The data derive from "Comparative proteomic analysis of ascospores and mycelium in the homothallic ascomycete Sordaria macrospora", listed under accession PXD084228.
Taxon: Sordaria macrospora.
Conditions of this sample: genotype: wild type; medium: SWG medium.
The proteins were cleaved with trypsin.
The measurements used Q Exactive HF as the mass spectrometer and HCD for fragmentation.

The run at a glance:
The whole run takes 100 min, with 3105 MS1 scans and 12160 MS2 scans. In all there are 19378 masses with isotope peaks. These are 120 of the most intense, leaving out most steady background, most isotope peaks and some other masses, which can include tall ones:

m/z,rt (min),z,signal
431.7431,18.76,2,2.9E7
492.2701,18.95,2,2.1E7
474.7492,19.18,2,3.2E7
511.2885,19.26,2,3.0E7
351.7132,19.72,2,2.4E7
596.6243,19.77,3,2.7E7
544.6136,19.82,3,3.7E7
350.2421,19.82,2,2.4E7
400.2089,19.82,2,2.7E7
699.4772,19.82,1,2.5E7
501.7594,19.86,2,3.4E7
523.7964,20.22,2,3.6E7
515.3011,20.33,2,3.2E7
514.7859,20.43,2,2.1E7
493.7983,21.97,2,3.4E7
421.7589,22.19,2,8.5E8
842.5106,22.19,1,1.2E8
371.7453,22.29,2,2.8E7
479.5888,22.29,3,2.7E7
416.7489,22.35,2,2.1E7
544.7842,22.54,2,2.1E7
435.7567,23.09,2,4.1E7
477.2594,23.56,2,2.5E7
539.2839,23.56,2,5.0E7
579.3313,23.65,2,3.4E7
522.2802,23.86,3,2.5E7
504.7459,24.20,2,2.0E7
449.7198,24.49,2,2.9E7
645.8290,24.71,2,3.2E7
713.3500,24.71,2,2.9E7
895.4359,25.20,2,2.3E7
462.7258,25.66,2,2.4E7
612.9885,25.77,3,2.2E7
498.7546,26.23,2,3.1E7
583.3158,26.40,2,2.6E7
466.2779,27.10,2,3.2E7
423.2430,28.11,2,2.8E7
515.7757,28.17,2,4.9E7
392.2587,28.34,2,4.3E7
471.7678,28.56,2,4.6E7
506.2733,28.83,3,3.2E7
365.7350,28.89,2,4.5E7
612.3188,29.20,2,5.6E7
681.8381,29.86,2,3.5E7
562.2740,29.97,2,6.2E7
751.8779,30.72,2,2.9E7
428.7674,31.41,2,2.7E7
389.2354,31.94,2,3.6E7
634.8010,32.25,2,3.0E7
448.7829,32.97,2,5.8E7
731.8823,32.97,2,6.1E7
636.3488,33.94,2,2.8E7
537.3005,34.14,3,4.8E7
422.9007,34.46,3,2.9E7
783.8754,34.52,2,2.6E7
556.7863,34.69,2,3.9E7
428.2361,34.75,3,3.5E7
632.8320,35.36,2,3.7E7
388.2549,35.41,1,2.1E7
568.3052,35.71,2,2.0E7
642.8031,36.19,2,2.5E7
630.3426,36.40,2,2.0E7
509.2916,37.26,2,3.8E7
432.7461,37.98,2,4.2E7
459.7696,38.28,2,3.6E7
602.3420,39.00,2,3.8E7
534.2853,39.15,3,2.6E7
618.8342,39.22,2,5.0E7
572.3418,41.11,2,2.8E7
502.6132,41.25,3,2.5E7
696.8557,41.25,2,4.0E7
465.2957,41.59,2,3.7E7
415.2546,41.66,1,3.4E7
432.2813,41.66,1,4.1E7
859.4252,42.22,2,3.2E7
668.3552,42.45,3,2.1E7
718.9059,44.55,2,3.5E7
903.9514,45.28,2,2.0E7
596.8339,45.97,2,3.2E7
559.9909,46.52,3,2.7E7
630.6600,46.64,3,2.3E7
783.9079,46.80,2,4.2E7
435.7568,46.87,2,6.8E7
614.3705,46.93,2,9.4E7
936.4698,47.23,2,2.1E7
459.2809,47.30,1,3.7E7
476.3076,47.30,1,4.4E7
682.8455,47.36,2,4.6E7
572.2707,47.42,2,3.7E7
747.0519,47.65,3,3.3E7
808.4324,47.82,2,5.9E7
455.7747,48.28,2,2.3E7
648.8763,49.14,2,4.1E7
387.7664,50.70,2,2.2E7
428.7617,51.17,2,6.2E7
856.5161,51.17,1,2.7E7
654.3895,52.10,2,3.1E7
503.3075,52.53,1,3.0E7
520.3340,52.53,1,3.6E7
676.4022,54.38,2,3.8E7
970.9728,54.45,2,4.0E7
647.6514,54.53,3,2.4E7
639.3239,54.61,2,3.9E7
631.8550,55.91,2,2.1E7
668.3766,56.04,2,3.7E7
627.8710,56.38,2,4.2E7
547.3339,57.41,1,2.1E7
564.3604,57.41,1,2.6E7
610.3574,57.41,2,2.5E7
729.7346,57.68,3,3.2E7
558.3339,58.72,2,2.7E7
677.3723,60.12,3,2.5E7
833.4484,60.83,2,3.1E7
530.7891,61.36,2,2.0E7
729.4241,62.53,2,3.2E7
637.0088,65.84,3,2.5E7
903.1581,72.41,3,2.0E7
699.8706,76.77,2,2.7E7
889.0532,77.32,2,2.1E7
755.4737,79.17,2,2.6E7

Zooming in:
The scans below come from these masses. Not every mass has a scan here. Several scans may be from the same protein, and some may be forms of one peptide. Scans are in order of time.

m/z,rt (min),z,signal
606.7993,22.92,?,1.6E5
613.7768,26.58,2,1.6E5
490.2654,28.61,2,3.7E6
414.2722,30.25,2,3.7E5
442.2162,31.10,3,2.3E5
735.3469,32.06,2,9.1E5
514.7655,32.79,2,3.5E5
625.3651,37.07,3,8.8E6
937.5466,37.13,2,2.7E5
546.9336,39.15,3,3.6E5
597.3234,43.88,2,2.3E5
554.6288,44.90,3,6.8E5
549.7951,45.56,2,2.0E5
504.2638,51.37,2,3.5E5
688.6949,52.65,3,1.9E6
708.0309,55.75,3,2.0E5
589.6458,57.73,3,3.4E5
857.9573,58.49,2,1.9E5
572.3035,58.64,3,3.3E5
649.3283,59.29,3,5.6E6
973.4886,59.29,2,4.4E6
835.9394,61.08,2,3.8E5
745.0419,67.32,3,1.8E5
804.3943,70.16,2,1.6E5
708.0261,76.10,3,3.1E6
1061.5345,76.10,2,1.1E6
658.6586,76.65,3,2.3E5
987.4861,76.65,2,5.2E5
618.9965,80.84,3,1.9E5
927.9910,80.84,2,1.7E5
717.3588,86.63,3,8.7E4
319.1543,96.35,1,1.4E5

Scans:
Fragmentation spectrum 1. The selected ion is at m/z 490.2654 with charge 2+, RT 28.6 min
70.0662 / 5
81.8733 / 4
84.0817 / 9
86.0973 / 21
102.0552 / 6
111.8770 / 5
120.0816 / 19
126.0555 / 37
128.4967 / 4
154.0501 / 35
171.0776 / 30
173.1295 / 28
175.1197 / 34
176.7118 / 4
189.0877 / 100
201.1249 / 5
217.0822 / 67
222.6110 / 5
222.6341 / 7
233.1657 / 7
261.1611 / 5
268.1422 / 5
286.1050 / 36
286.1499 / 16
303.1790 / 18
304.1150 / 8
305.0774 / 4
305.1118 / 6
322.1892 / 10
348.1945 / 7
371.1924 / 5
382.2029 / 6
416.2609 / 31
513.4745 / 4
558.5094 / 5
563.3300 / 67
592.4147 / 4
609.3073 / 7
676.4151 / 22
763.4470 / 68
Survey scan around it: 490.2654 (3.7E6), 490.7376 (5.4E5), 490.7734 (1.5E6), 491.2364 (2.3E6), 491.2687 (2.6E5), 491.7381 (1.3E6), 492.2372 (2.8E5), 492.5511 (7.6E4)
Top candidate: SESLFLQR
Certainty: 0.99
What each peak is: {"175.1197": "y1", "303.1790": "y2", "416.2609": "y3", "563.3300": "y4", "676.4151": "y5", "763.4470": "y6", "217.0822": "b2", "304.1150": "b3", "286.1499": "y2-NH3", "286.1050": "b3-H2O", "189.0877": "a2", "173.1295": "int(SL-CO)", "201.1249": "int(SL)", "233.1657": "int(LF-CO)", "261.1611": "int(LF)", "348.1945": "int(SLF)", "86.0973": "Imm-L/I", "102.0552": "Imm-E", "120.0816": "Imm-F"}

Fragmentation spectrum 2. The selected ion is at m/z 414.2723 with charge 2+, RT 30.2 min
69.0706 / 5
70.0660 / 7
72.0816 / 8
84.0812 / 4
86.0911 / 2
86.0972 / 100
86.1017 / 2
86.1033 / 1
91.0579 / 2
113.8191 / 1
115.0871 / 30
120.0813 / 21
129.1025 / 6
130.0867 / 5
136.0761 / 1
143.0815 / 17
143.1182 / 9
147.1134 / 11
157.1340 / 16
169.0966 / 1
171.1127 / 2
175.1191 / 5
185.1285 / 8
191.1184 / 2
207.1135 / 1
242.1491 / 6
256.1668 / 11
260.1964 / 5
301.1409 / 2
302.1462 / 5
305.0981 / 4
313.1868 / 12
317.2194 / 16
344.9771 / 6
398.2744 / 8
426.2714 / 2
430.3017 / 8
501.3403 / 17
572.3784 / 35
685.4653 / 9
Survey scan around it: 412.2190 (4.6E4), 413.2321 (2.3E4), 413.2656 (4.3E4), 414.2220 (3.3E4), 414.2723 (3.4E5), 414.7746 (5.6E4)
Top candidate: AAIAALGLK
Certainty: 0.99
What each peak is: {"147.1134": "y1", "260.1964": "y2", "317.2194": "y3", "430.3017": "y4", "501.3403": "y5", "572.3784": "y6", "685.4653": "y7", "143.0815": "b2", "256.1668": "b3", "129.1025": "y1-H2O", "130.0867": "y1-NH3", "115.0871": "a2", "143.1182": "int(LG-CO)", "157.1340": "int(AI-CO)", "171.1127": "int(LG)", "185.1285": "int(AI)", "242.1491": "int(ALG)", "313.1868": "int(AALG)", "84.0812": "Imm-K-NH3", "86.0972": "Imm-L/I"}

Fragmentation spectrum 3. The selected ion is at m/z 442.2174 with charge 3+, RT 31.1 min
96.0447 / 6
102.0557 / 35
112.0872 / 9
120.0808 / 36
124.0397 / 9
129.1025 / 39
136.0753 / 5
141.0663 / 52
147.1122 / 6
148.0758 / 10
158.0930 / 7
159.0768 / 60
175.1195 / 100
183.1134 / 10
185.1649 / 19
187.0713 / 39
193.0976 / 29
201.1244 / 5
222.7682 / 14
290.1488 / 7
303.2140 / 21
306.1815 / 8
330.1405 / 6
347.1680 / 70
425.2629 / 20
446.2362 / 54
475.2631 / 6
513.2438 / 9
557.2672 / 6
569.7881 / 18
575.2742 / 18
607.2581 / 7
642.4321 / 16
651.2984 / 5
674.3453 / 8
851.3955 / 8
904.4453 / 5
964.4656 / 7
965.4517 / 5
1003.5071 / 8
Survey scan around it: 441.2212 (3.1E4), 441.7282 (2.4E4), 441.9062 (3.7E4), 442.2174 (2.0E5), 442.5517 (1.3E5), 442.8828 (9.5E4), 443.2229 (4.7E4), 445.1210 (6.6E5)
Top candidate: GELVTEVEVGDR plus a sodium ion in place of a proton (+21.982 Da), site not determined
Certainty: 0.90
What each peak is: {"175.1195": "y1", "290.1488": "y2", "347.1680": "y3", "446.2362": "y4", "575.2742": "y5", "674.3453": "y6", "513.2438": "y9^2", "569.7881": "y10^2", "187.0713": "b2", "651.2984": "b6", "158.0930": "y1-NH3", "330.1405": "y3-NH3", "557.2672": "y5-H2O", "159.0768": "a2", "183.1134": "int(VT-H2O)", "201.1244": "int(VT)", "102.0557": "Imm-E", "112.0872": "Imm-R-NH3"}

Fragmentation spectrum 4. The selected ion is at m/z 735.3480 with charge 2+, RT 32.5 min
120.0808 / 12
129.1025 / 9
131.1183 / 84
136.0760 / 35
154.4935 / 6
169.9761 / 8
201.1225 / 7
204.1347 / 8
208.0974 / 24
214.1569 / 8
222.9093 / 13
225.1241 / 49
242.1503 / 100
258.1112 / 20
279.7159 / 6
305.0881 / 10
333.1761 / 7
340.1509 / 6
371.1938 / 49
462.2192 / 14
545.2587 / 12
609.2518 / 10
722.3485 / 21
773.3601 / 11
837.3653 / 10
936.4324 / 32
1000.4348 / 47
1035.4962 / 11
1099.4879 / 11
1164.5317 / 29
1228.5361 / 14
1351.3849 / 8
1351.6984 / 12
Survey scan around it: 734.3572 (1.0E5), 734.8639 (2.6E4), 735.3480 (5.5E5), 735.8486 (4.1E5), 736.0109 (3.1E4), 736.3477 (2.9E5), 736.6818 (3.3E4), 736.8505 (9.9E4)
Top candidate: LQEVYDLM[Oxidation]EEGK
Certainty: 0.99
What each peak is: {"204.1347": "y2", "333.1761": "y3", "462.2192": "y4", "609.2518": "y5", "722.3485": "y6", "837.3653": "y7", "1000.4348": "y8", "1099.4879": "y9", "1228.5361": "y10", "242.1503": "b2", "371.1938": "b3", "129.1025": "y1-H2O", "545.2587": "y5-CH4SO", "936.4324": "y8-CH4SO", "1035.4962": "y9-CH4SO", "225.1241": "b2-NH3", "214.1569": "a2", "136.0760": "Imm-Y"}

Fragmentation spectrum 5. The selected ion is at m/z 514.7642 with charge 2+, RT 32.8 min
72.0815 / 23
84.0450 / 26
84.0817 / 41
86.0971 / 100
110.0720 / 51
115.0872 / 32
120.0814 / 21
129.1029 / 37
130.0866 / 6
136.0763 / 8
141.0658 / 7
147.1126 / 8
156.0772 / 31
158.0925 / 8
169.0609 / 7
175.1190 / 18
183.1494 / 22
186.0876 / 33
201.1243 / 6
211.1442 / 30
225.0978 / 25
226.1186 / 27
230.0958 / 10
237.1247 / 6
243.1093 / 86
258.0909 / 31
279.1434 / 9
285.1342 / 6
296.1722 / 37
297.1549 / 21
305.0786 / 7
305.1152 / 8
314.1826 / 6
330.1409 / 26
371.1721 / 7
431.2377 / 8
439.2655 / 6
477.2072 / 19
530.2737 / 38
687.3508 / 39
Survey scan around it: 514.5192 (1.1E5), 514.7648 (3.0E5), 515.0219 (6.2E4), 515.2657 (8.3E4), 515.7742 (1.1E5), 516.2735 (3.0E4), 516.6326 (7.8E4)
Top candidate: not identified

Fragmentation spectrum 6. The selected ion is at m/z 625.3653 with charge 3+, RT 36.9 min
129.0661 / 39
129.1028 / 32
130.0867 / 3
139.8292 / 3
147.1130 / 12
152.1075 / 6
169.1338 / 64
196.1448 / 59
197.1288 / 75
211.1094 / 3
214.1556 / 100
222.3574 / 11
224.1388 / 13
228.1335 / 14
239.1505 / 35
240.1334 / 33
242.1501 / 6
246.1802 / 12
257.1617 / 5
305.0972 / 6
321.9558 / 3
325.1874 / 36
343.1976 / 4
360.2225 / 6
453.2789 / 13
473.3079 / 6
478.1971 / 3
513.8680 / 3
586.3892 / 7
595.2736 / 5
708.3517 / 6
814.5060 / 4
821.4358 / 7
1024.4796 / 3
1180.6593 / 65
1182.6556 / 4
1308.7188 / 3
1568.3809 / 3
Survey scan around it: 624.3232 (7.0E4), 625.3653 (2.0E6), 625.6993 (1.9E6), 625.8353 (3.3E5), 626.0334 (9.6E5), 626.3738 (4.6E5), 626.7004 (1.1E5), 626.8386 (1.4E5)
Top candidate: QIPVQKPGPDEVLINVK
Certainty: 0.99
What each peak is: {"147.1130": "y1", "246.1802": "y2", "360.2225": "y3", "473.3079": "y4", "586.3892": "y5", "814.5060": "y7", "1180.6593": "y11", "242.1501": "b2", "129.1028": "y1-H2O", "130.0867": "y1-NH3", "343.1976": "y3-NH3", "224.1388": "b2-H2O", "214.1556": "a2", "325.1874": "int(PVQ)", "453.2789": "int(PVQK)", "595.2736": "int(PGPDEV)"}

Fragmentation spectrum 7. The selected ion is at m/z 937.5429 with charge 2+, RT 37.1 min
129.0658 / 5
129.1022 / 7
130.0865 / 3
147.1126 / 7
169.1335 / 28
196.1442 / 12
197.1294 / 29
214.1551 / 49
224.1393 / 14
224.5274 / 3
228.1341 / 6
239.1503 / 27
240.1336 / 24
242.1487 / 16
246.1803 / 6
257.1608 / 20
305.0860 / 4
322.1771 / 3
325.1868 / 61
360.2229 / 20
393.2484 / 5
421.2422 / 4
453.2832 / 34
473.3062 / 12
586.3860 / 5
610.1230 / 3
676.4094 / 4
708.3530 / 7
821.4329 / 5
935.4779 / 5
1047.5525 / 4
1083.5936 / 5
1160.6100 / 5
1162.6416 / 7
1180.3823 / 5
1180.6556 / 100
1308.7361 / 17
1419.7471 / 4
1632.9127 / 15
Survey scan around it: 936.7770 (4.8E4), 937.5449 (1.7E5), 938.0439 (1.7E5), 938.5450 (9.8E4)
Same neutral mass as scan 6, at another charge and at about the same time. Recurring here: that scan's b2, y1, y2, y3, y4, y5 and y11.
Top candidate: QIPVQKPGPDEVLINVK
Certainty: 0.99
What each peak is: {"147.1126": "y1", "246.1803": "y2", "360.2229": "y3", "473.3062": "y4", "586.3860": "y5", "1083.5936": "y10", "1180.6556": "y11", "1308.7361": "y12", "1632.9127": "y15", "242.1487": "b2", "129.1022": "y1-H2O", "130.0865": "y1-NH3", "1162.6416": "y11-H2O", "224.1393": "b2-H2O", "322.1771": "b3-NH3", "421.2422": "b4-NH3", "676.4094": "b6-H2O", "214.1551": "a2", "169.1335": "int(PV-CO)", "197.1294": "int(PV)", "228.1341": "int(VQ)", "257.1608": "int(QK)", "325.1868": "int(PVQ)", "453.2832": "int(PVQK)"}

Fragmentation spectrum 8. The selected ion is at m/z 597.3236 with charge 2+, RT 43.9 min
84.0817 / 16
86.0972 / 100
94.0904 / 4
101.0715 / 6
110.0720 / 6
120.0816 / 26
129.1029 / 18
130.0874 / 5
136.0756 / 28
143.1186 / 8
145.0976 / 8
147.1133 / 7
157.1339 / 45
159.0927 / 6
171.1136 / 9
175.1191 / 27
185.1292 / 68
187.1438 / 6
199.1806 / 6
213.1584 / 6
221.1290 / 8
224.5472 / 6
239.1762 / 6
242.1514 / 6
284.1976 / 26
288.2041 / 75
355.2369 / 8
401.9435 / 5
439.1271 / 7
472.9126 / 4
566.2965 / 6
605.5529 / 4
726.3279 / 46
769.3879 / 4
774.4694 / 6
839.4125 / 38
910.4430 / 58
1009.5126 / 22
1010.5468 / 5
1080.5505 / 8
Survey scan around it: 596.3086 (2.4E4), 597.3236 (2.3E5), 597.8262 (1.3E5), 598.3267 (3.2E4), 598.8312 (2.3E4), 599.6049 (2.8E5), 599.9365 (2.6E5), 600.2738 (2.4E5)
Top candidate: IAVAIC[Carbamidomethyl]YDIR
Certainty: 0.99
What each peak is: {"175.1191": "y1", "288.2041": "y2", "566.2965": "y4", "726.3279": "y5", "839.4125": "y6", "910.4430": "y7", "1009.5126": "y8", "1080.5505": "y9", "185.1292": "b2", "284.1976": "b3", "355.2369": "b4", "157.1339": "a2", "143.1186": "int(AV-CO)", "171.1136": "int(AV)", "242.1514": "int(AVA)", "439.1271": "int(C[Carbamidomethyl]YD)", "86.0972": "Imm-L/I", "136.0756": "Imm-Y"}

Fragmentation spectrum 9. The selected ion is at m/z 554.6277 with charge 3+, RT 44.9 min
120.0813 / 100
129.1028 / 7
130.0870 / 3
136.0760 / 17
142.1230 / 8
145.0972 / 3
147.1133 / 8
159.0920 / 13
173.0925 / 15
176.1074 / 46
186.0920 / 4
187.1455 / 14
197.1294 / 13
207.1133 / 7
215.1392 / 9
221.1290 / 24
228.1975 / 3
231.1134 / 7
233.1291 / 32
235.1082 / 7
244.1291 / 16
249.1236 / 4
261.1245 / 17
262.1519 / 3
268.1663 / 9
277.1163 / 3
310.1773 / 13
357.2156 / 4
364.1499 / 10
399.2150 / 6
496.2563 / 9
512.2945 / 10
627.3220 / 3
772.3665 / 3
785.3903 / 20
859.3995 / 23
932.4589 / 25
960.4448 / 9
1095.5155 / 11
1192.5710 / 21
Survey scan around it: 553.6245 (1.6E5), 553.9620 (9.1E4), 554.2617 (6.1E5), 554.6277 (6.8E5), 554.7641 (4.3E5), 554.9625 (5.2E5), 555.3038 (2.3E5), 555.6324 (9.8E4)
Top candidate: ITAAIPYFGTDIHSR
Certainty: 0.99
What each peak is: {"262.1519": "y2", "399.2150": "y3", "512.2945": "y4", "627.3220": "y5", "785.3903": "y7", "932.4589": "y8", "1095.5155": "y9", "1192.5710": "y10", "215.1392": "b2", "357.2156": "b4", "197.1294": "b2-H2O", "268.1663": "b3-H2O", "187.1455": "a2", "145.0972": "int(TA-CO)", "173.0925": "int(TA)", "233.1291": "int(PY-CO)", "244.1291": "int(TAA)", "261.1245": "int(PY)", "120.0813": "Imm-F", "136.0760": "Imm-Y"}
Probably mixed in: FTSFEWYK/2 at m/z 554.26, with y1 147.1133, b2 249.1236, y2 310.1773, y3 496.2563, y5 772.3665, y6 859.3995, y7 960.4448

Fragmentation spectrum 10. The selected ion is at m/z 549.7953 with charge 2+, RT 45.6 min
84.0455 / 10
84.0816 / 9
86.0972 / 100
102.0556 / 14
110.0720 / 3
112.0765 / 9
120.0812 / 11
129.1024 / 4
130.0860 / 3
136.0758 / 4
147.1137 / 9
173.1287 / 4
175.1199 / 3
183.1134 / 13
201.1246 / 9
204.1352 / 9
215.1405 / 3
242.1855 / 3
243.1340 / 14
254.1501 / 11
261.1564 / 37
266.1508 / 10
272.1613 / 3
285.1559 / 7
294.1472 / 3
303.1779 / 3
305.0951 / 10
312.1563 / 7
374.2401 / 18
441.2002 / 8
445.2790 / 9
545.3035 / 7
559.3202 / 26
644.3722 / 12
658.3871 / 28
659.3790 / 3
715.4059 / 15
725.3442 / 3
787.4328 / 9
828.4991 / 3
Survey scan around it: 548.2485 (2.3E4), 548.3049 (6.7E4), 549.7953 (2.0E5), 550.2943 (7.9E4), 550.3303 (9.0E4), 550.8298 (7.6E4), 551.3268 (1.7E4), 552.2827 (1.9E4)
Top candidate: [Gln->pyro-Glu]-QSLEVNALGGK
Certainty: 0.99
What each peak is: {"147.1137": "y1", "204.1352": "y2", "261.1564": "y3", "374.2401": "y4", "445.2790": "y5", "559.3202": "y6", "658.3871": "y7", "787.4328": "y8", "312.1563": "b3", "441.2002": "b4", "725.3442": "b7", "129.1024": "y1-H2O", "130.0860": "y1-NH3", "294.1472": "b3-H2O", "84.0455": "a1", "173.1287": "int(SL-CO)", "183.1134": "int(SL-H2O)", "201.1246": "int(SL)", "215.1405": "int(LE-CO)", "243.1340": "int(LE)", "285.1559": "int(VNA)", "84.0816": "Imm-K-NH3", "86.0972": "Imm-L/I", "102.0556": "Imm-E"}

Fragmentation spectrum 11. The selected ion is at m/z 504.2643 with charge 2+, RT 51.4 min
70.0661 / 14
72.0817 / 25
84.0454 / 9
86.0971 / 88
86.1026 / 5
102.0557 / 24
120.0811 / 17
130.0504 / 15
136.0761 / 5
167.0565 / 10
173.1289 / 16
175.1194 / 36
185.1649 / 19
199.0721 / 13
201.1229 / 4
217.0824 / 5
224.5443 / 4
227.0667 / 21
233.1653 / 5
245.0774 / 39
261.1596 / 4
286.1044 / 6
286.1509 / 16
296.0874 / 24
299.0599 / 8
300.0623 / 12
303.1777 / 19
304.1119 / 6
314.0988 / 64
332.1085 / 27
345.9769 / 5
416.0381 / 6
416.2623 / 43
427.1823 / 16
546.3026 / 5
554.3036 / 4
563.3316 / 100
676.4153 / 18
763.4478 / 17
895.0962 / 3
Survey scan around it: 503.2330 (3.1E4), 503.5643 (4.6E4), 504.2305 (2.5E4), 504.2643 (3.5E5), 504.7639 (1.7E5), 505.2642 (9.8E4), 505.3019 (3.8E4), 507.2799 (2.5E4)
Compared with scan 1, the neutral mass is about 28.00 Da heavier. The peaks in common include that scan's y1, y2, y3, y4, y5 and y6. Moved by the same mass: scan 1's b2 to 245.0774, b3 to 332.1085.
Top candidate: [Formyl]-SESLFLQR
Certainty: 0.85
What each peak is: {"175.1194": "y1", "303.1777": "y2", "416.2623": "y3", "563.3316": "y4", "676.4153": "y5", "763.4478": "y6", "245.0774": "b2", "332.1085": "b3", "286.1509": "y2-NH3", "546.3026": "y4-NH3", "227.0667": "b2-H2O", "314.0988": "b3-H2O", "427.1823": "b4-H2O", "217.0824": "a2", "304.1119": "a3", "173.1289": "int(SL-CO)", "201.1229": "int(SL)", "233.1653": "int(LF-CO)", "261.1596": "int(LF)", "84.0454": "Imm-E-H2O", "86.0971": "Imm-L/I", "102.0557": "Imm-E", "120.0811": "Imm-F"}

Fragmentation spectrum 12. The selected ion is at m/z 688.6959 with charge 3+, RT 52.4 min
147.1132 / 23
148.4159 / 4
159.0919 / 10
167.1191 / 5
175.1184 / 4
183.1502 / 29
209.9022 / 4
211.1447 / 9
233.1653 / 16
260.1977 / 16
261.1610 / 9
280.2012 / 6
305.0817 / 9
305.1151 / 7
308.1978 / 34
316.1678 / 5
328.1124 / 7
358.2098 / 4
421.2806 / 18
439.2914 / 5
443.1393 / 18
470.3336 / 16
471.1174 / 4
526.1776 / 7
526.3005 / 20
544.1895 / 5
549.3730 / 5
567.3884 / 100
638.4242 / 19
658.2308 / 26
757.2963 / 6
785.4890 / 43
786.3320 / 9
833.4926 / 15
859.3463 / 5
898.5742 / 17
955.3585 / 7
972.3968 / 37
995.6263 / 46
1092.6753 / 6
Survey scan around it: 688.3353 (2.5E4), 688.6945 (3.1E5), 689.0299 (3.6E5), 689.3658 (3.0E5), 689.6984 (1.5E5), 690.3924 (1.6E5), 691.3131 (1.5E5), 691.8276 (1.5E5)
Top candidate: GEKPDDDTNPPIFAPPILK
Certainty: 0.99
What each peak is: {"147.1132": "y1", "260.1977": "y2", "470.3336": "y4", "567.3884": "y5", "638.4242": "y6", "785.4890": "y7", "898.5742": "y8", "995.6263": "y9", "1092.6753": "y10", "757.2963": "b7", "972.3968": "b9", "955.3585": "b9-NH3", "183.1502": "int(PI-CO)", "211.1447": "int(PI)", "233.1653": "int(IF-CO)", "261.1610": "int(IF)", "308.1978": "int(PPI)", "316.1678": "int(FAP)", "328.1124": "int(PDD)", "358.2098": "int(PIF)", "421.2806": "int(PPIL)", "443.1393": "int(PDDD)", "526.3005": "int(PPIFA)", "544.1895": "int(PDDDT)", "658.2308": "int(PDDDTN)"}

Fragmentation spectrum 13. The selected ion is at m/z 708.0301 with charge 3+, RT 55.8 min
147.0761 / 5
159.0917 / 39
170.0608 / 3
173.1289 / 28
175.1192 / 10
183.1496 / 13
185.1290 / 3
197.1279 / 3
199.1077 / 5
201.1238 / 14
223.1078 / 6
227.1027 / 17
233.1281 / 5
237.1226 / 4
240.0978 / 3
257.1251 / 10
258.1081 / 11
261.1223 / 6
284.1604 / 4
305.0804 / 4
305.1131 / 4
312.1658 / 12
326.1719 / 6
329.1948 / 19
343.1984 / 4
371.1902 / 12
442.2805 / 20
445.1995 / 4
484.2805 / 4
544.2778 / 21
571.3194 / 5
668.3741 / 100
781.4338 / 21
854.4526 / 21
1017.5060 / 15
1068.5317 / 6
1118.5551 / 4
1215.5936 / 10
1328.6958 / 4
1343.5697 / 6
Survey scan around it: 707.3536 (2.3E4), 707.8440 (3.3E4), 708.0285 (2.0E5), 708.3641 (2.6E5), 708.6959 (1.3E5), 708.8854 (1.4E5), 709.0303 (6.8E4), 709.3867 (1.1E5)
Top candidate: SNKDVPYSLTYWPEIPGR
Certainty: 0.99
What each peak is: {"175.1192": "y1", "329.1948": "y3", "442.2805": "y4", "571.3194": "y5", "668.3741": "y6", "854.4526": "y7", "1017.5060": "y8", "1118.5551": "y9", "445.1995": "b4", "223.1078": "b4^2", "544.2778": "b5", "326.1719": "y6-NH3^2", "312.1658": "b3-H2O", "173.1289": "int(SL-CO)", "197.1279": "int(VP)", "199.1077": "int(PE-CO)", "201.1238": "int(SL)", "227.1027": "int(PE)", "233.1281": "int(PY-CO)", "261.1223": "int(PY)", "343.1984": "int(KDV)", "159.0917": "Imm-W"}

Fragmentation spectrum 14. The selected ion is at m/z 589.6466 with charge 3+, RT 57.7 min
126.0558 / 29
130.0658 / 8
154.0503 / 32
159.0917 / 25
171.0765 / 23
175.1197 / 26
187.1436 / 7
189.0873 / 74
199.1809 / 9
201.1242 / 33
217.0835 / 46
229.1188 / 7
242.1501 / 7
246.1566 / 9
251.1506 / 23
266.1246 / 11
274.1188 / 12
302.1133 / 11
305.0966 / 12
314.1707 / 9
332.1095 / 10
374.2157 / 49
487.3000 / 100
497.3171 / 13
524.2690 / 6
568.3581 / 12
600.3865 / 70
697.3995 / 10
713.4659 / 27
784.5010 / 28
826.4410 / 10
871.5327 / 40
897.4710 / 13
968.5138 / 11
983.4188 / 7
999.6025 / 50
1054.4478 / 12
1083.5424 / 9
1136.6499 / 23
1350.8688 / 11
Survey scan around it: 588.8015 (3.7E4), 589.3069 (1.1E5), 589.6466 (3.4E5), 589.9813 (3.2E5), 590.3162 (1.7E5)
Top candidate: SEDWLHQSALLLQAR
Certainty: 0.99
What each peak is: {"175.1197": "y1", "246.1566": "y2", "374.2157": "y3", "487.3000": "y4", "600.3865": "y5", "713.4659": "y6", "784.5010": "y7", "871.5327": "y8", "999.6025": "y9", "1136.6499": "y10", "217.0835": "b2", "332.1095": "b3", "983.4188": "b8", "1054.4478": "b9", "189.0873": "a2", "242.1501": "int(LQ)", "251.1506": "int(LH)", "266.1246": "int(HQ)", "274.1188": "int(DW-CO)", "302.1133": "int(DW)", "159.0917": "Imm-W"}

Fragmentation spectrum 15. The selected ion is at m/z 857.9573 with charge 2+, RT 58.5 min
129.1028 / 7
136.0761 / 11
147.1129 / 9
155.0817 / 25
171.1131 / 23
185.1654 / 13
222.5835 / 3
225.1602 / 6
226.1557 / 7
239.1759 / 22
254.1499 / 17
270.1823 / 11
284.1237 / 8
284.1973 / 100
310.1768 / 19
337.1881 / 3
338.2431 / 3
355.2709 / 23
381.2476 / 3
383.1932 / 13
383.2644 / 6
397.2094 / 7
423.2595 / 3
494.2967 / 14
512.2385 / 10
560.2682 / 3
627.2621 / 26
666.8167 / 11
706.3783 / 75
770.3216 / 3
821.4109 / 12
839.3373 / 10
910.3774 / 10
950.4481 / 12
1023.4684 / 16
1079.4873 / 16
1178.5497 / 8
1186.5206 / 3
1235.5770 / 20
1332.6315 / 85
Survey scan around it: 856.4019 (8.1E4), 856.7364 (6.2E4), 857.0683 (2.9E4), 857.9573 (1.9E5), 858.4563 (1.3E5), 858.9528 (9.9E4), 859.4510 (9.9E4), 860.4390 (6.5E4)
Top candidate: LGLVPGVEEDPDALYK
Certainty: 0.90
What each peak is: {"147.1129": "y1", "310.1768": "y2", "423.2595": "y3", "494.2967": "y4", "706.3783": "y6", "821.4109": "y7", "950.4481": "y8", "1079.4873": "y9", "1178.5497": "y10", "1235.5770": "y11", "1332.6315": "y12", "666.8167": "y12^2", "171.1131": "b2", "284.1973": "b3", "383.2644": "b4", "129.1028": "y1-H2O", "355.2709": "a4", "155.0817": "int(PG)", "254.1499": "int(VPG)", "270.1823": "int(GLV)", "284.1237": "int(PDA)", "383.1932": "int(PGVE)", "397.2094": "int(PDAL)", "512.2385": "int(PGVEE)", "560.2682": "int(PDALY)", "627.2621": "int(PGVEED)", "136.0761": "Imm-Y"}

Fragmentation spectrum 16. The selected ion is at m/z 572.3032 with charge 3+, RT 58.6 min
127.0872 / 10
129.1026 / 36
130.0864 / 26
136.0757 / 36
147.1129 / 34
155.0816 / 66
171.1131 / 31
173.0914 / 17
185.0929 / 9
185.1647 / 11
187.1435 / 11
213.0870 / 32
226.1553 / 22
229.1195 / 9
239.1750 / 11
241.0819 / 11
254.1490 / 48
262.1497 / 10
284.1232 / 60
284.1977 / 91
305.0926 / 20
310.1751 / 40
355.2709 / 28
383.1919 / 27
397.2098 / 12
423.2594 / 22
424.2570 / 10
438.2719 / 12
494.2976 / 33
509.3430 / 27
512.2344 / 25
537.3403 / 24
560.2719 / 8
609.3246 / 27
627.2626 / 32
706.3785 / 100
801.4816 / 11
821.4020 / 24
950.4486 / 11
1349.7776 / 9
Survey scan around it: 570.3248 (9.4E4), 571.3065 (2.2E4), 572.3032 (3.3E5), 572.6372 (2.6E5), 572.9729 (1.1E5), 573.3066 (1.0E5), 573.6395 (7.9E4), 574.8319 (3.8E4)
The same neutral mass as scan 15, in a different charge state and at about the same time. Recurring here: that scan's b3, y1, y2, y3, y4, y6, y7 and y8.
Top candidate: LGLVPGVEEDPDALYK
Certainty: 0.99
What each peak is: {"147.1129": "y1", "310.1751": "y2", "423.2594": "y3", "494.2976": "y4", "609.3246": "y5", "706.3785": "y6", "821.4020": "y7", "950.4486": "y8", "171.1131": "b2", "284.1977": "b3", "537.3403": "b6", "129.1026": "y1-H2O", "130.0864": "y1-NH3", "509.3430": "a6", "127.0872": "int(PG-CO)", "155.0816": "int(PG)", "185.0929": "int(DP-CO)", "213.0870": "int(DP)", "229.1195": "int(VE)", "254.1490": "int(VPG)", "284.1232": "int(PDA)", "383.1919": "int(PGVE)", "397.2098": "int(PDAL)", "512.2344": "int(PGVEE)", "560.2719": "int(PDALY)", "627.2626": "int(PGVEED)", "136.0757": "Imm-Y"}

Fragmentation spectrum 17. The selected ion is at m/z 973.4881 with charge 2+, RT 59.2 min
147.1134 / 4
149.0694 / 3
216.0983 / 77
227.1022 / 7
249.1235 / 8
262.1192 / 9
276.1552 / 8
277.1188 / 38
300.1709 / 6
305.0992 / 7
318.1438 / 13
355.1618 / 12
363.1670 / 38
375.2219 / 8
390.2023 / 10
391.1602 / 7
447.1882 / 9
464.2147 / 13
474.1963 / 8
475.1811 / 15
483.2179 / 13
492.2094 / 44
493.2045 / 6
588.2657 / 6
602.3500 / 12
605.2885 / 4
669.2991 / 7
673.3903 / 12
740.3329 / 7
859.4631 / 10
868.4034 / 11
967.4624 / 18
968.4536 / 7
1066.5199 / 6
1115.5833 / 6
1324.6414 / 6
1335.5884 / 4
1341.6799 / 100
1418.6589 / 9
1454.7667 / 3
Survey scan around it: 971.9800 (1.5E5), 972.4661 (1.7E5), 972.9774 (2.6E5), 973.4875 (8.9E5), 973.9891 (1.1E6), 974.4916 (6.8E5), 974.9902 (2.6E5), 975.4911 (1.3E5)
Top candidate: TNFEIPEQQWAQVVEK
Certainty: 0.99
What each peak is: {"147.1134": "y1", "276.1552": "y2", "375.2219": "y3", "602.3500": "y5", "673.3903": "y6", "859.4631": "y7", "1115.5833": "y9", "1341.6799": "y11", "1454.7667": "y12", "216.0983": "b2", "363.1670": "b3", "492.2094": "b4", "605.2885": "b5", "1324.6414": "y11-NH3", "474.1963": "b4-H2O", "475.1811": "b4-NH3", "588.2657": "b5-NH3", "464.2147": "a4", "227.1022": "int(PE)", "249.1235": "int(FE-CO)", "262.1192": "int(NF)", "277.1188": "int(FE)", "355.1618": "int(PEQ)", "390.2023": "int(FEI)", "391.1602": "int(NFE)", "483.2179": "int(PEQQ)", "669.2991": "int(PEQQW)", "740.3329": "int(PEQQWA)"}

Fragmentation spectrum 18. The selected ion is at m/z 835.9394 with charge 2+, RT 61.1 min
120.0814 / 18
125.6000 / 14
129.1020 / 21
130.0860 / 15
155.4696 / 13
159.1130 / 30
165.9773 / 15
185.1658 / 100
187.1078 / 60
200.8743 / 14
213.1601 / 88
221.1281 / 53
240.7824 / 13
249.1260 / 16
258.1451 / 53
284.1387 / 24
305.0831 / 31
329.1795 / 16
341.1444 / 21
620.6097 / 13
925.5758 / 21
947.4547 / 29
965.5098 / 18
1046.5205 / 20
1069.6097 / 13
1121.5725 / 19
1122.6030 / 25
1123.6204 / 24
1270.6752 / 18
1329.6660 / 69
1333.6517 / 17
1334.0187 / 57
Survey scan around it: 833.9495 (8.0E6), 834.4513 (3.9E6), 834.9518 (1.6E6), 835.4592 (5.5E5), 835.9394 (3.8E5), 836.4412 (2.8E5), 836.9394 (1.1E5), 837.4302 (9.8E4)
Top candidate: not identified

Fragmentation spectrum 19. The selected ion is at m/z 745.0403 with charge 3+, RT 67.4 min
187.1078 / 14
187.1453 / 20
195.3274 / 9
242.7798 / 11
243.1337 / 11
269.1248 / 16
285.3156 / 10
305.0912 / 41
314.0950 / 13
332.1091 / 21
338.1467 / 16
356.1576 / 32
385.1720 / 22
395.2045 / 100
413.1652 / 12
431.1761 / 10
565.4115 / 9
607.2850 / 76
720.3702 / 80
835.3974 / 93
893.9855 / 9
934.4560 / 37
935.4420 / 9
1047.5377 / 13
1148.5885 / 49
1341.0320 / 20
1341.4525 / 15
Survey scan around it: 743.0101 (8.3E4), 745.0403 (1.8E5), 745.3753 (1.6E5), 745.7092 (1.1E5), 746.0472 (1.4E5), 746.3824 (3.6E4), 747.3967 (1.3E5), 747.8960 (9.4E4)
Top candidate: ESDVLSPGNSVTLVDLPDYGR
Certainty: 0.90
What each peak is: {"395.2045": "y3", "607.2850": "y5", "720.3702": "y6", "835.3974": "y7", "934.4560": "y8", "1047.5377": "y9", "1148.5885": "y10", "332.1091": "b3", "431.1761": "b4", "314.0950": "b3-H2O", "413.1652": "b4-H2O", "187.1078": "int(SV)", "269.1248": "int(PGN)", "356.1576": "int(SPGN)"}

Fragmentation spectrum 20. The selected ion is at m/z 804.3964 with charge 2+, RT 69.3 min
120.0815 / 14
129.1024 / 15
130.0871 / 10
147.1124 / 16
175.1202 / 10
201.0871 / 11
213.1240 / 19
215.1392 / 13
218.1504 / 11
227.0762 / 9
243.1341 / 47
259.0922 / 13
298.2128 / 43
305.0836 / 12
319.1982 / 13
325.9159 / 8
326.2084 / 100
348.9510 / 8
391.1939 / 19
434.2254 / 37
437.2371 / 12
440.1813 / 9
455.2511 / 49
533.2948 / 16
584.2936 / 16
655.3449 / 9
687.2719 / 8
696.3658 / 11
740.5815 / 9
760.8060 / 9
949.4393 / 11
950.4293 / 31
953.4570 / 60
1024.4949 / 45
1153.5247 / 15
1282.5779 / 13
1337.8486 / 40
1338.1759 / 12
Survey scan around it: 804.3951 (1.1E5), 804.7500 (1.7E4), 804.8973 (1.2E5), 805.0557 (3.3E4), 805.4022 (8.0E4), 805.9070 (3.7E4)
Top candidate: [Formyl]-LALEEAGAEYVDTAK
Certainty: 0.90
What each peak is: {"147.1124": "y1", "218.1504": "y2", "319.1982": "y3", "434.2254": "y4", "533.2948": "y5", "953.4570": "y9", "1024.4949": "y10", "1282.5779": "y12", "213.1240": "b2", "326.2084": "b3", "455.2511": "b4", "584.2936": "b5", "129.1024": "y1-H2O", "130.0871": "y1-NH3", "437.2371": "b4-H2O", "298.2128": "a3", "201.0871": "int(EA)", "215.1392": "int(LE-CO)", "243.1341": "int(LE)", "259.0922": "int(EE)"}

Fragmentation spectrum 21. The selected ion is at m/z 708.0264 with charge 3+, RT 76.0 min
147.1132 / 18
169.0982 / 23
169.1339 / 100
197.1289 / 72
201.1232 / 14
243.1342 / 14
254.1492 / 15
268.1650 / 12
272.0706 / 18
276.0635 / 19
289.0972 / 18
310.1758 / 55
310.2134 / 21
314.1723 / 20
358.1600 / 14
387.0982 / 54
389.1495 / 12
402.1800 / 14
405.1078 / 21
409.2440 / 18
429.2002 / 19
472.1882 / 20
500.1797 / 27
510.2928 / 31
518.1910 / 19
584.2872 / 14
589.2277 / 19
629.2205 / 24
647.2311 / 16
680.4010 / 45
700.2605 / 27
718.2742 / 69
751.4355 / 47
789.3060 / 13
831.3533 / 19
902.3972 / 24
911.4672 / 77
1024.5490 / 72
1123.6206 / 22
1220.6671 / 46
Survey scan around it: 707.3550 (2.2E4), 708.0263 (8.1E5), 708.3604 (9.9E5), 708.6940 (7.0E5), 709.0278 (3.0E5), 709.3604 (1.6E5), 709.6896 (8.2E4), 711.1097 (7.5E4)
Top candidate: EC[Carbamidomethyl]DLEAIAPVLC[Carbamidomethyl]AGITVYK
Certainty: 0.99
What each peak is: {"147.1132": "y1", "310.1758": "y2", "409.2440": "y3", "510.2928": "y4", "680.4010": "y6", "751.4355": "y7", "911.4672": "y8", "1024.5490": "y9", "1123.6206": "y10", "1220.6671": "y11", "405.1078": "b3", "518.1910": "b4", "647.2311": "b5", "718.2742": "b6", "831.3533": "b7", "902.3972": "b8", "272.0706": "b2-H2O", "387.0982": "b3-H2O", "500.1797": "b4-H2O", "629.2205": "b5-H2O", "700.2605": "b6-H2O", "169.0982": "int(AP)", "169.1339": "int(PV-CO)", "197.1289": "int(PV)", "201.1232": "int(TV)", "243.1342": "int(LE)", "268.1650": "int(APV)", "276.0635": "int(C[Carbamidomethyl]D)", "289.0972": "int(C[Carbamidomethyl]AG)", "310.2134": "int(PVL)", "314.1723": "int(LEA)", "358.1600": "int(DLE)", "389.1495": "int(C[Carbamidomethyl]DL)", "402.1800": "int(LC[Carbamidomethyl]AG)", "429.2002": "int(DLEA)"}

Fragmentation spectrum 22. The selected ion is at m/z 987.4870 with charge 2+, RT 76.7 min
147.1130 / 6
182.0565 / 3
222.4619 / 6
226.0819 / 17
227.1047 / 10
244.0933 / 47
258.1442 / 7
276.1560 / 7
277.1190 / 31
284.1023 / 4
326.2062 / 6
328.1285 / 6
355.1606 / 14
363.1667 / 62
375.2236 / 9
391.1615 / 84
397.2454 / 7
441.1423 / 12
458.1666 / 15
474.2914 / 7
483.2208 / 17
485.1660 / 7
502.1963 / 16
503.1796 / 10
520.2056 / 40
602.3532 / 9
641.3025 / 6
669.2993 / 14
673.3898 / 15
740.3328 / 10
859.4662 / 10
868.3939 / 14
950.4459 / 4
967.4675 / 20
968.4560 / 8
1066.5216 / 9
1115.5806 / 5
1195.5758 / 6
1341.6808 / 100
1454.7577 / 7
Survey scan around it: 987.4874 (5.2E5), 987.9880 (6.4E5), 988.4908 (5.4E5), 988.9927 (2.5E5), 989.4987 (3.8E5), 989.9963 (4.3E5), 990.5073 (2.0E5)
Against scan 17, this peptide measures about 28.00 Da heavier. The peaks in common include scan 17's y2, y3, y5, y6, y7, y9, y11 and y12. Shifted by that mass: that scan's b2 to 244.0933, b3 to 391.1615, b4 to 520.2056.
Top candidate: [Formyl]-TNFEIPEQQWAQVVEK
Certainty: 0.85
What each peak is: {"147.1130": "y1", "276.1560": "y2", "375.2236": "y3", "474.2914": "y4", "602.3532": "y5", "673.3898": "y6", "859.4662": "y7", "1115.5806": "y9", "1341.6808": "y11", "1454.7577": "y12", "244.0933": "b2", "391.1615": "b3", "520.2056": "b4", "258.1442": "y2-H2O", "226.0819": "b2-H2O", "502.1963": "b4-H2O", "503.1796": "b4-NH3", "363.1667": "a3", "227.1047": "int(PE)", "277.1190": "int(FE)", "355.1606": "int(PEQ)", "483.2208": "int(PEQQ)", "669.2993": "int(PEQQW)", "740.3328": "int(PEQQWA)"}

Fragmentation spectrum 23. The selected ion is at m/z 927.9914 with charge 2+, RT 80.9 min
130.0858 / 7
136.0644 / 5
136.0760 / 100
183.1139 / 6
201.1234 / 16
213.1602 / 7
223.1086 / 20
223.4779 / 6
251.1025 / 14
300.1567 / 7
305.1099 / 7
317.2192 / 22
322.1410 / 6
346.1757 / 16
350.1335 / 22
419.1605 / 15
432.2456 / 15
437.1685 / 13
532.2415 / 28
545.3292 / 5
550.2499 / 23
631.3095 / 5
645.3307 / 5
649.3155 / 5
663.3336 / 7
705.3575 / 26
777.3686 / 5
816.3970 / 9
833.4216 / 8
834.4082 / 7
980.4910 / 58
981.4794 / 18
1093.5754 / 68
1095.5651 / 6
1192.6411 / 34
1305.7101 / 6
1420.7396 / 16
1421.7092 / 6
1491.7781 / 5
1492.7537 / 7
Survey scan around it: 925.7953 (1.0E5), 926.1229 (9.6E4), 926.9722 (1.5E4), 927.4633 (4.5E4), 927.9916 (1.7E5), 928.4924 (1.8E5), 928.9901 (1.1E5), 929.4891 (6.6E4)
Top candidate: LSYADLVLFQC[Carbamidomethyl]LDGLK
Certainty: 0.99
What each peak is: {"317.2192": "y3", "432.2456": "y4", "545.3292": "y5", "705.3575": "y6", "833.4216": "y7", "980.4910": "y8", "1093.5754": "y9", "1192.6411": "y10", "1305.7101": "y11", "1420.7396": "y12", "1491.7781": "y13", "201.1234": "b2", "550.2499": "b5", "663.3336": "b6", "130.0858": "y1-NH3", "816.3970": "y7-NH3", "183.1139": "b2-H2O", "346.1757": "b3-H2O", "532.2415": "b5-H2O", "645.3307": "b6-H2O", "213.1602": "int(LV)", "223.1086": "int(SY-CO)", "251.1025": "int(SY)", "300.1567": "int(ADL)", "322.1410": "int(SYA)", "350.1335": "int(YAD)", "437.1685": "int(SYAD)", "136.0760": "Imm-Y"}

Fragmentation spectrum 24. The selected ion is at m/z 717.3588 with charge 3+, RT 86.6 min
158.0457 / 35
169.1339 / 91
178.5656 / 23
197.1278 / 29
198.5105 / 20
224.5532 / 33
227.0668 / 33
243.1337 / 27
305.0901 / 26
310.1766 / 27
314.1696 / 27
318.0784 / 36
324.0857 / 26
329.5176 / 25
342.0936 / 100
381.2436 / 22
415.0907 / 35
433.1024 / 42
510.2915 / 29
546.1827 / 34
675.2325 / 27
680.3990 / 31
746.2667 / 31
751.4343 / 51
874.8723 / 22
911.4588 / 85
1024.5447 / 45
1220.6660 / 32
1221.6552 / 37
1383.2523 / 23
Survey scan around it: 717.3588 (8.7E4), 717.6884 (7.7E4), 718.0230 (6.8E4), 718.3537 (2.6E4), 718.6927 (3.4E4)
Compared with scan 21, this peptide measures about 28.00 Da heavier. The peaks in common include scan 21's y2, y4, y6, y7, y8, y9 and y11. Moved by the same mass: scan 21's b3 to 433.1024, b4 to 546.1827, b5 to 675.2325, b6 to 746.2667.
Top candidate: [Formyl]-EC[Carbamidomethyl]DLEAIAPVLC[Carbamidomethyl]AGITVYK
Certainty: 0.90
What each peak is: {"310.1766": "y2", "510.2915": "y4", "680.3990": "y6", "751.4343": "y7", "911.4588": "y8", "1024.5447": "y9", "1220.6660": "y11", "158.0457": "b1", "318.0784": "b2", "433.1024": "b3", "546.1827": "b4", "675.2325": "b5", "746.2667": "b6", "415.0907": "b3-H2O", "169.1339": "int(PV-CO)", "197.1278": "int(PV)", "243.1337": "int(LE)", "314.1696": "int(LEA)"}

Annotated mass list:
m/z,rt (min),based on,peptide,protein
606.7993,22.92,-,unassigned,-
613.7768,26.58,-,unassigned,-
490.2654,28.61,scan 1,SESLFLQR,Large ribosomal subunit protein eL24-related N-terminal domain-containing protein (A0A8S8ZWC4)
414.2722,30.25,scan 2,AAIAALGLK,alanine--glyoxylate transaminase (A0A8S8ZFM6)
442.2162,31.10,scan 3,GELVTEVEVGDR with a sodium ion in place of a proton (+21.982 Da) (unlocalised),alcohol dehydrogenase (A0A8S8ZTK0)
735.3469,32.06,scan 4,LQEVYDLM[Oxidation]EEGK,alcohol dehydrogenase (A0A8S8ZTK0)
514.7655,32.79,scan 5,unassigned,-
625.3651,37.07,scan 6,QIPVQKPGPDEVLINVK,alcohol dehydrogenase (A0A8S8ZTK0)
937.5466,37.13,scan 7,QIPVQKPGPDEVLINVK,alcohol dehydrogenase (A0A8S8ZTK0)
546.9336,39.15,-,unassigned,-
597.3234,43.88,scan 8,IAVAIC[Carbamidomethyl]YDIR,CN hydrolase domain-containing protein (A0A8S8ZK34)
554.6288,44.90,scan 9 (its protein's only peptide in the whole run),ITAAIPYFGTDIHSR,Dienelactone hydrolase domain-containing protein (A0A8S8ZC76) (rests on one peptide)
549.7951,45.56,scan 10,[Gln->pyro-Glu]-QSLEVNALGGK,Farnesyl diphosphate synthase (A0A8S9A2J7)
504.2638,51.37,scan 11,[Formyl]-SESLFLQR,Large ribosomal subunit protein eL24-related N-terminal domain-containing protein (A0A8S8ZWC4)
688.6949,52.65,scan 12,GEKPDDDTNPPIFAPPILK,Glutathione S-transferase (A0A8S8ZIX0)
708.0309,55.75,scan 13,SNKDVPYSLTYWPEIPGR,Glutathione S-transferase (A0A8S8ZIX0)
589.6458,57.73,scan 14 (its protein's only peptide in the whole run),SEDWLHQSALLLQAR,SRP9 domain-containing protein (A0A8S8ZYP5) (rests on one peptide)
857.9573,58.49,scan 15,LGLVPGVEEDPDALYK,Glutathione S-transferase (A0A8S8ZIX0)
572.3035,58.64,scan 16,LGLVPGVEEDPDALYK,Glutathione S-transferase (A0A8S8ZIX0)
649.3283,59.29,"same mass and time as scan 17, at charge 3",TNFEIPEQQWAQVVEK,alcohol dehydrogenase (A0A8S8ZTK0)
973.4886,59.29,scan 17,TNFEIPEQQWAQVVEK,alcohol dehydrogenase (A0A8S8ZTK0)
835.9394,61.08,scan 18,unassigned,-
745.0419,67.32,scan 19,ESDVLSPGNSVTLVDLPDYGR,CN hydrolase domain-containing protein (A0A8S8ZK34)
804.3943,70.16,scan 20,[Formyl]-LALEEAGAEYVDTAK,Glutathione S-transferase (A0A8S8ZIX0)
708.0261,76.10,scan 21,EC[Carbamidomethyl]DLEAIAPVLC[Carbamidomethyl]AGITVYK,alcohol dehydrogenase (A0A8S8ZTK0)
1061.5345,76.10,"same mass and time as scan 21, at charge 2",EC[Carbamidomethyl]DLEAIAPVLC[Carbamidomethyl]AGITVYK,alcohol dehydrogenase (A0A8S8ZTK0)
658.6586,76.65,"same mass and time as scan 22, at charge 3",[Formyl]-TNFEIPEQQWAQVVEK,alcohol dehydrogenase (A0A8S8ZTK0)
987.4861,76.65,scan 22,[Formyl]-TNFEIPEQQWAQVVEK,alcohol dehydrogenase (A0A8S8ZTK0)
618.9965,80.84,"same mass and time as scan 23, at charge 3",LSYADLVLFQC[Carbamidomethyl]LDGLK,Glutathione S-transferase (A0A8S8ZIX0)
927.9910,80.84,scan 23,LSYADLVLFQC[Carbamidomethyl]LDGLK,Glutathione S-transferase (A0A8S8ZIX0)
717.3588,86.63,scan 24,[Formyl]-EC[Carbamidomethyl]DLEAIAPVLC[Carbamidomethyl]AGITVYK,alcohol dehydrogenase (A0A8S8ZTK0)
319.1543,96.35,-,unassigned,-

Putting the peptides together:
- Scans 3, 4, 6, 7, 17, 21, 22 and 24: 5 peptides of alcohol dehydrogenase (SMACR_02442, A0A8S8ZTK0). These scans cover residues 2-17, 26-42, 80-91, 146-164 and 331-342 of its 353 residues.
- Scans 8 and 19: 2 peptides of CN hydrolase domain-containing protein (SMACR_06607, A0A8S8ZK34). These scans cover residues 204-234 of its 407 residues.
- Scans 12, 13, 15, 16, 20 and 23: 5 peptides of Glutathione S-transferase (SMACR_12864, A0A8S8ZIX0). These scans cover residues 81-98, 104-118, 132-150, 170-185 and 260-275 of its 334 residues.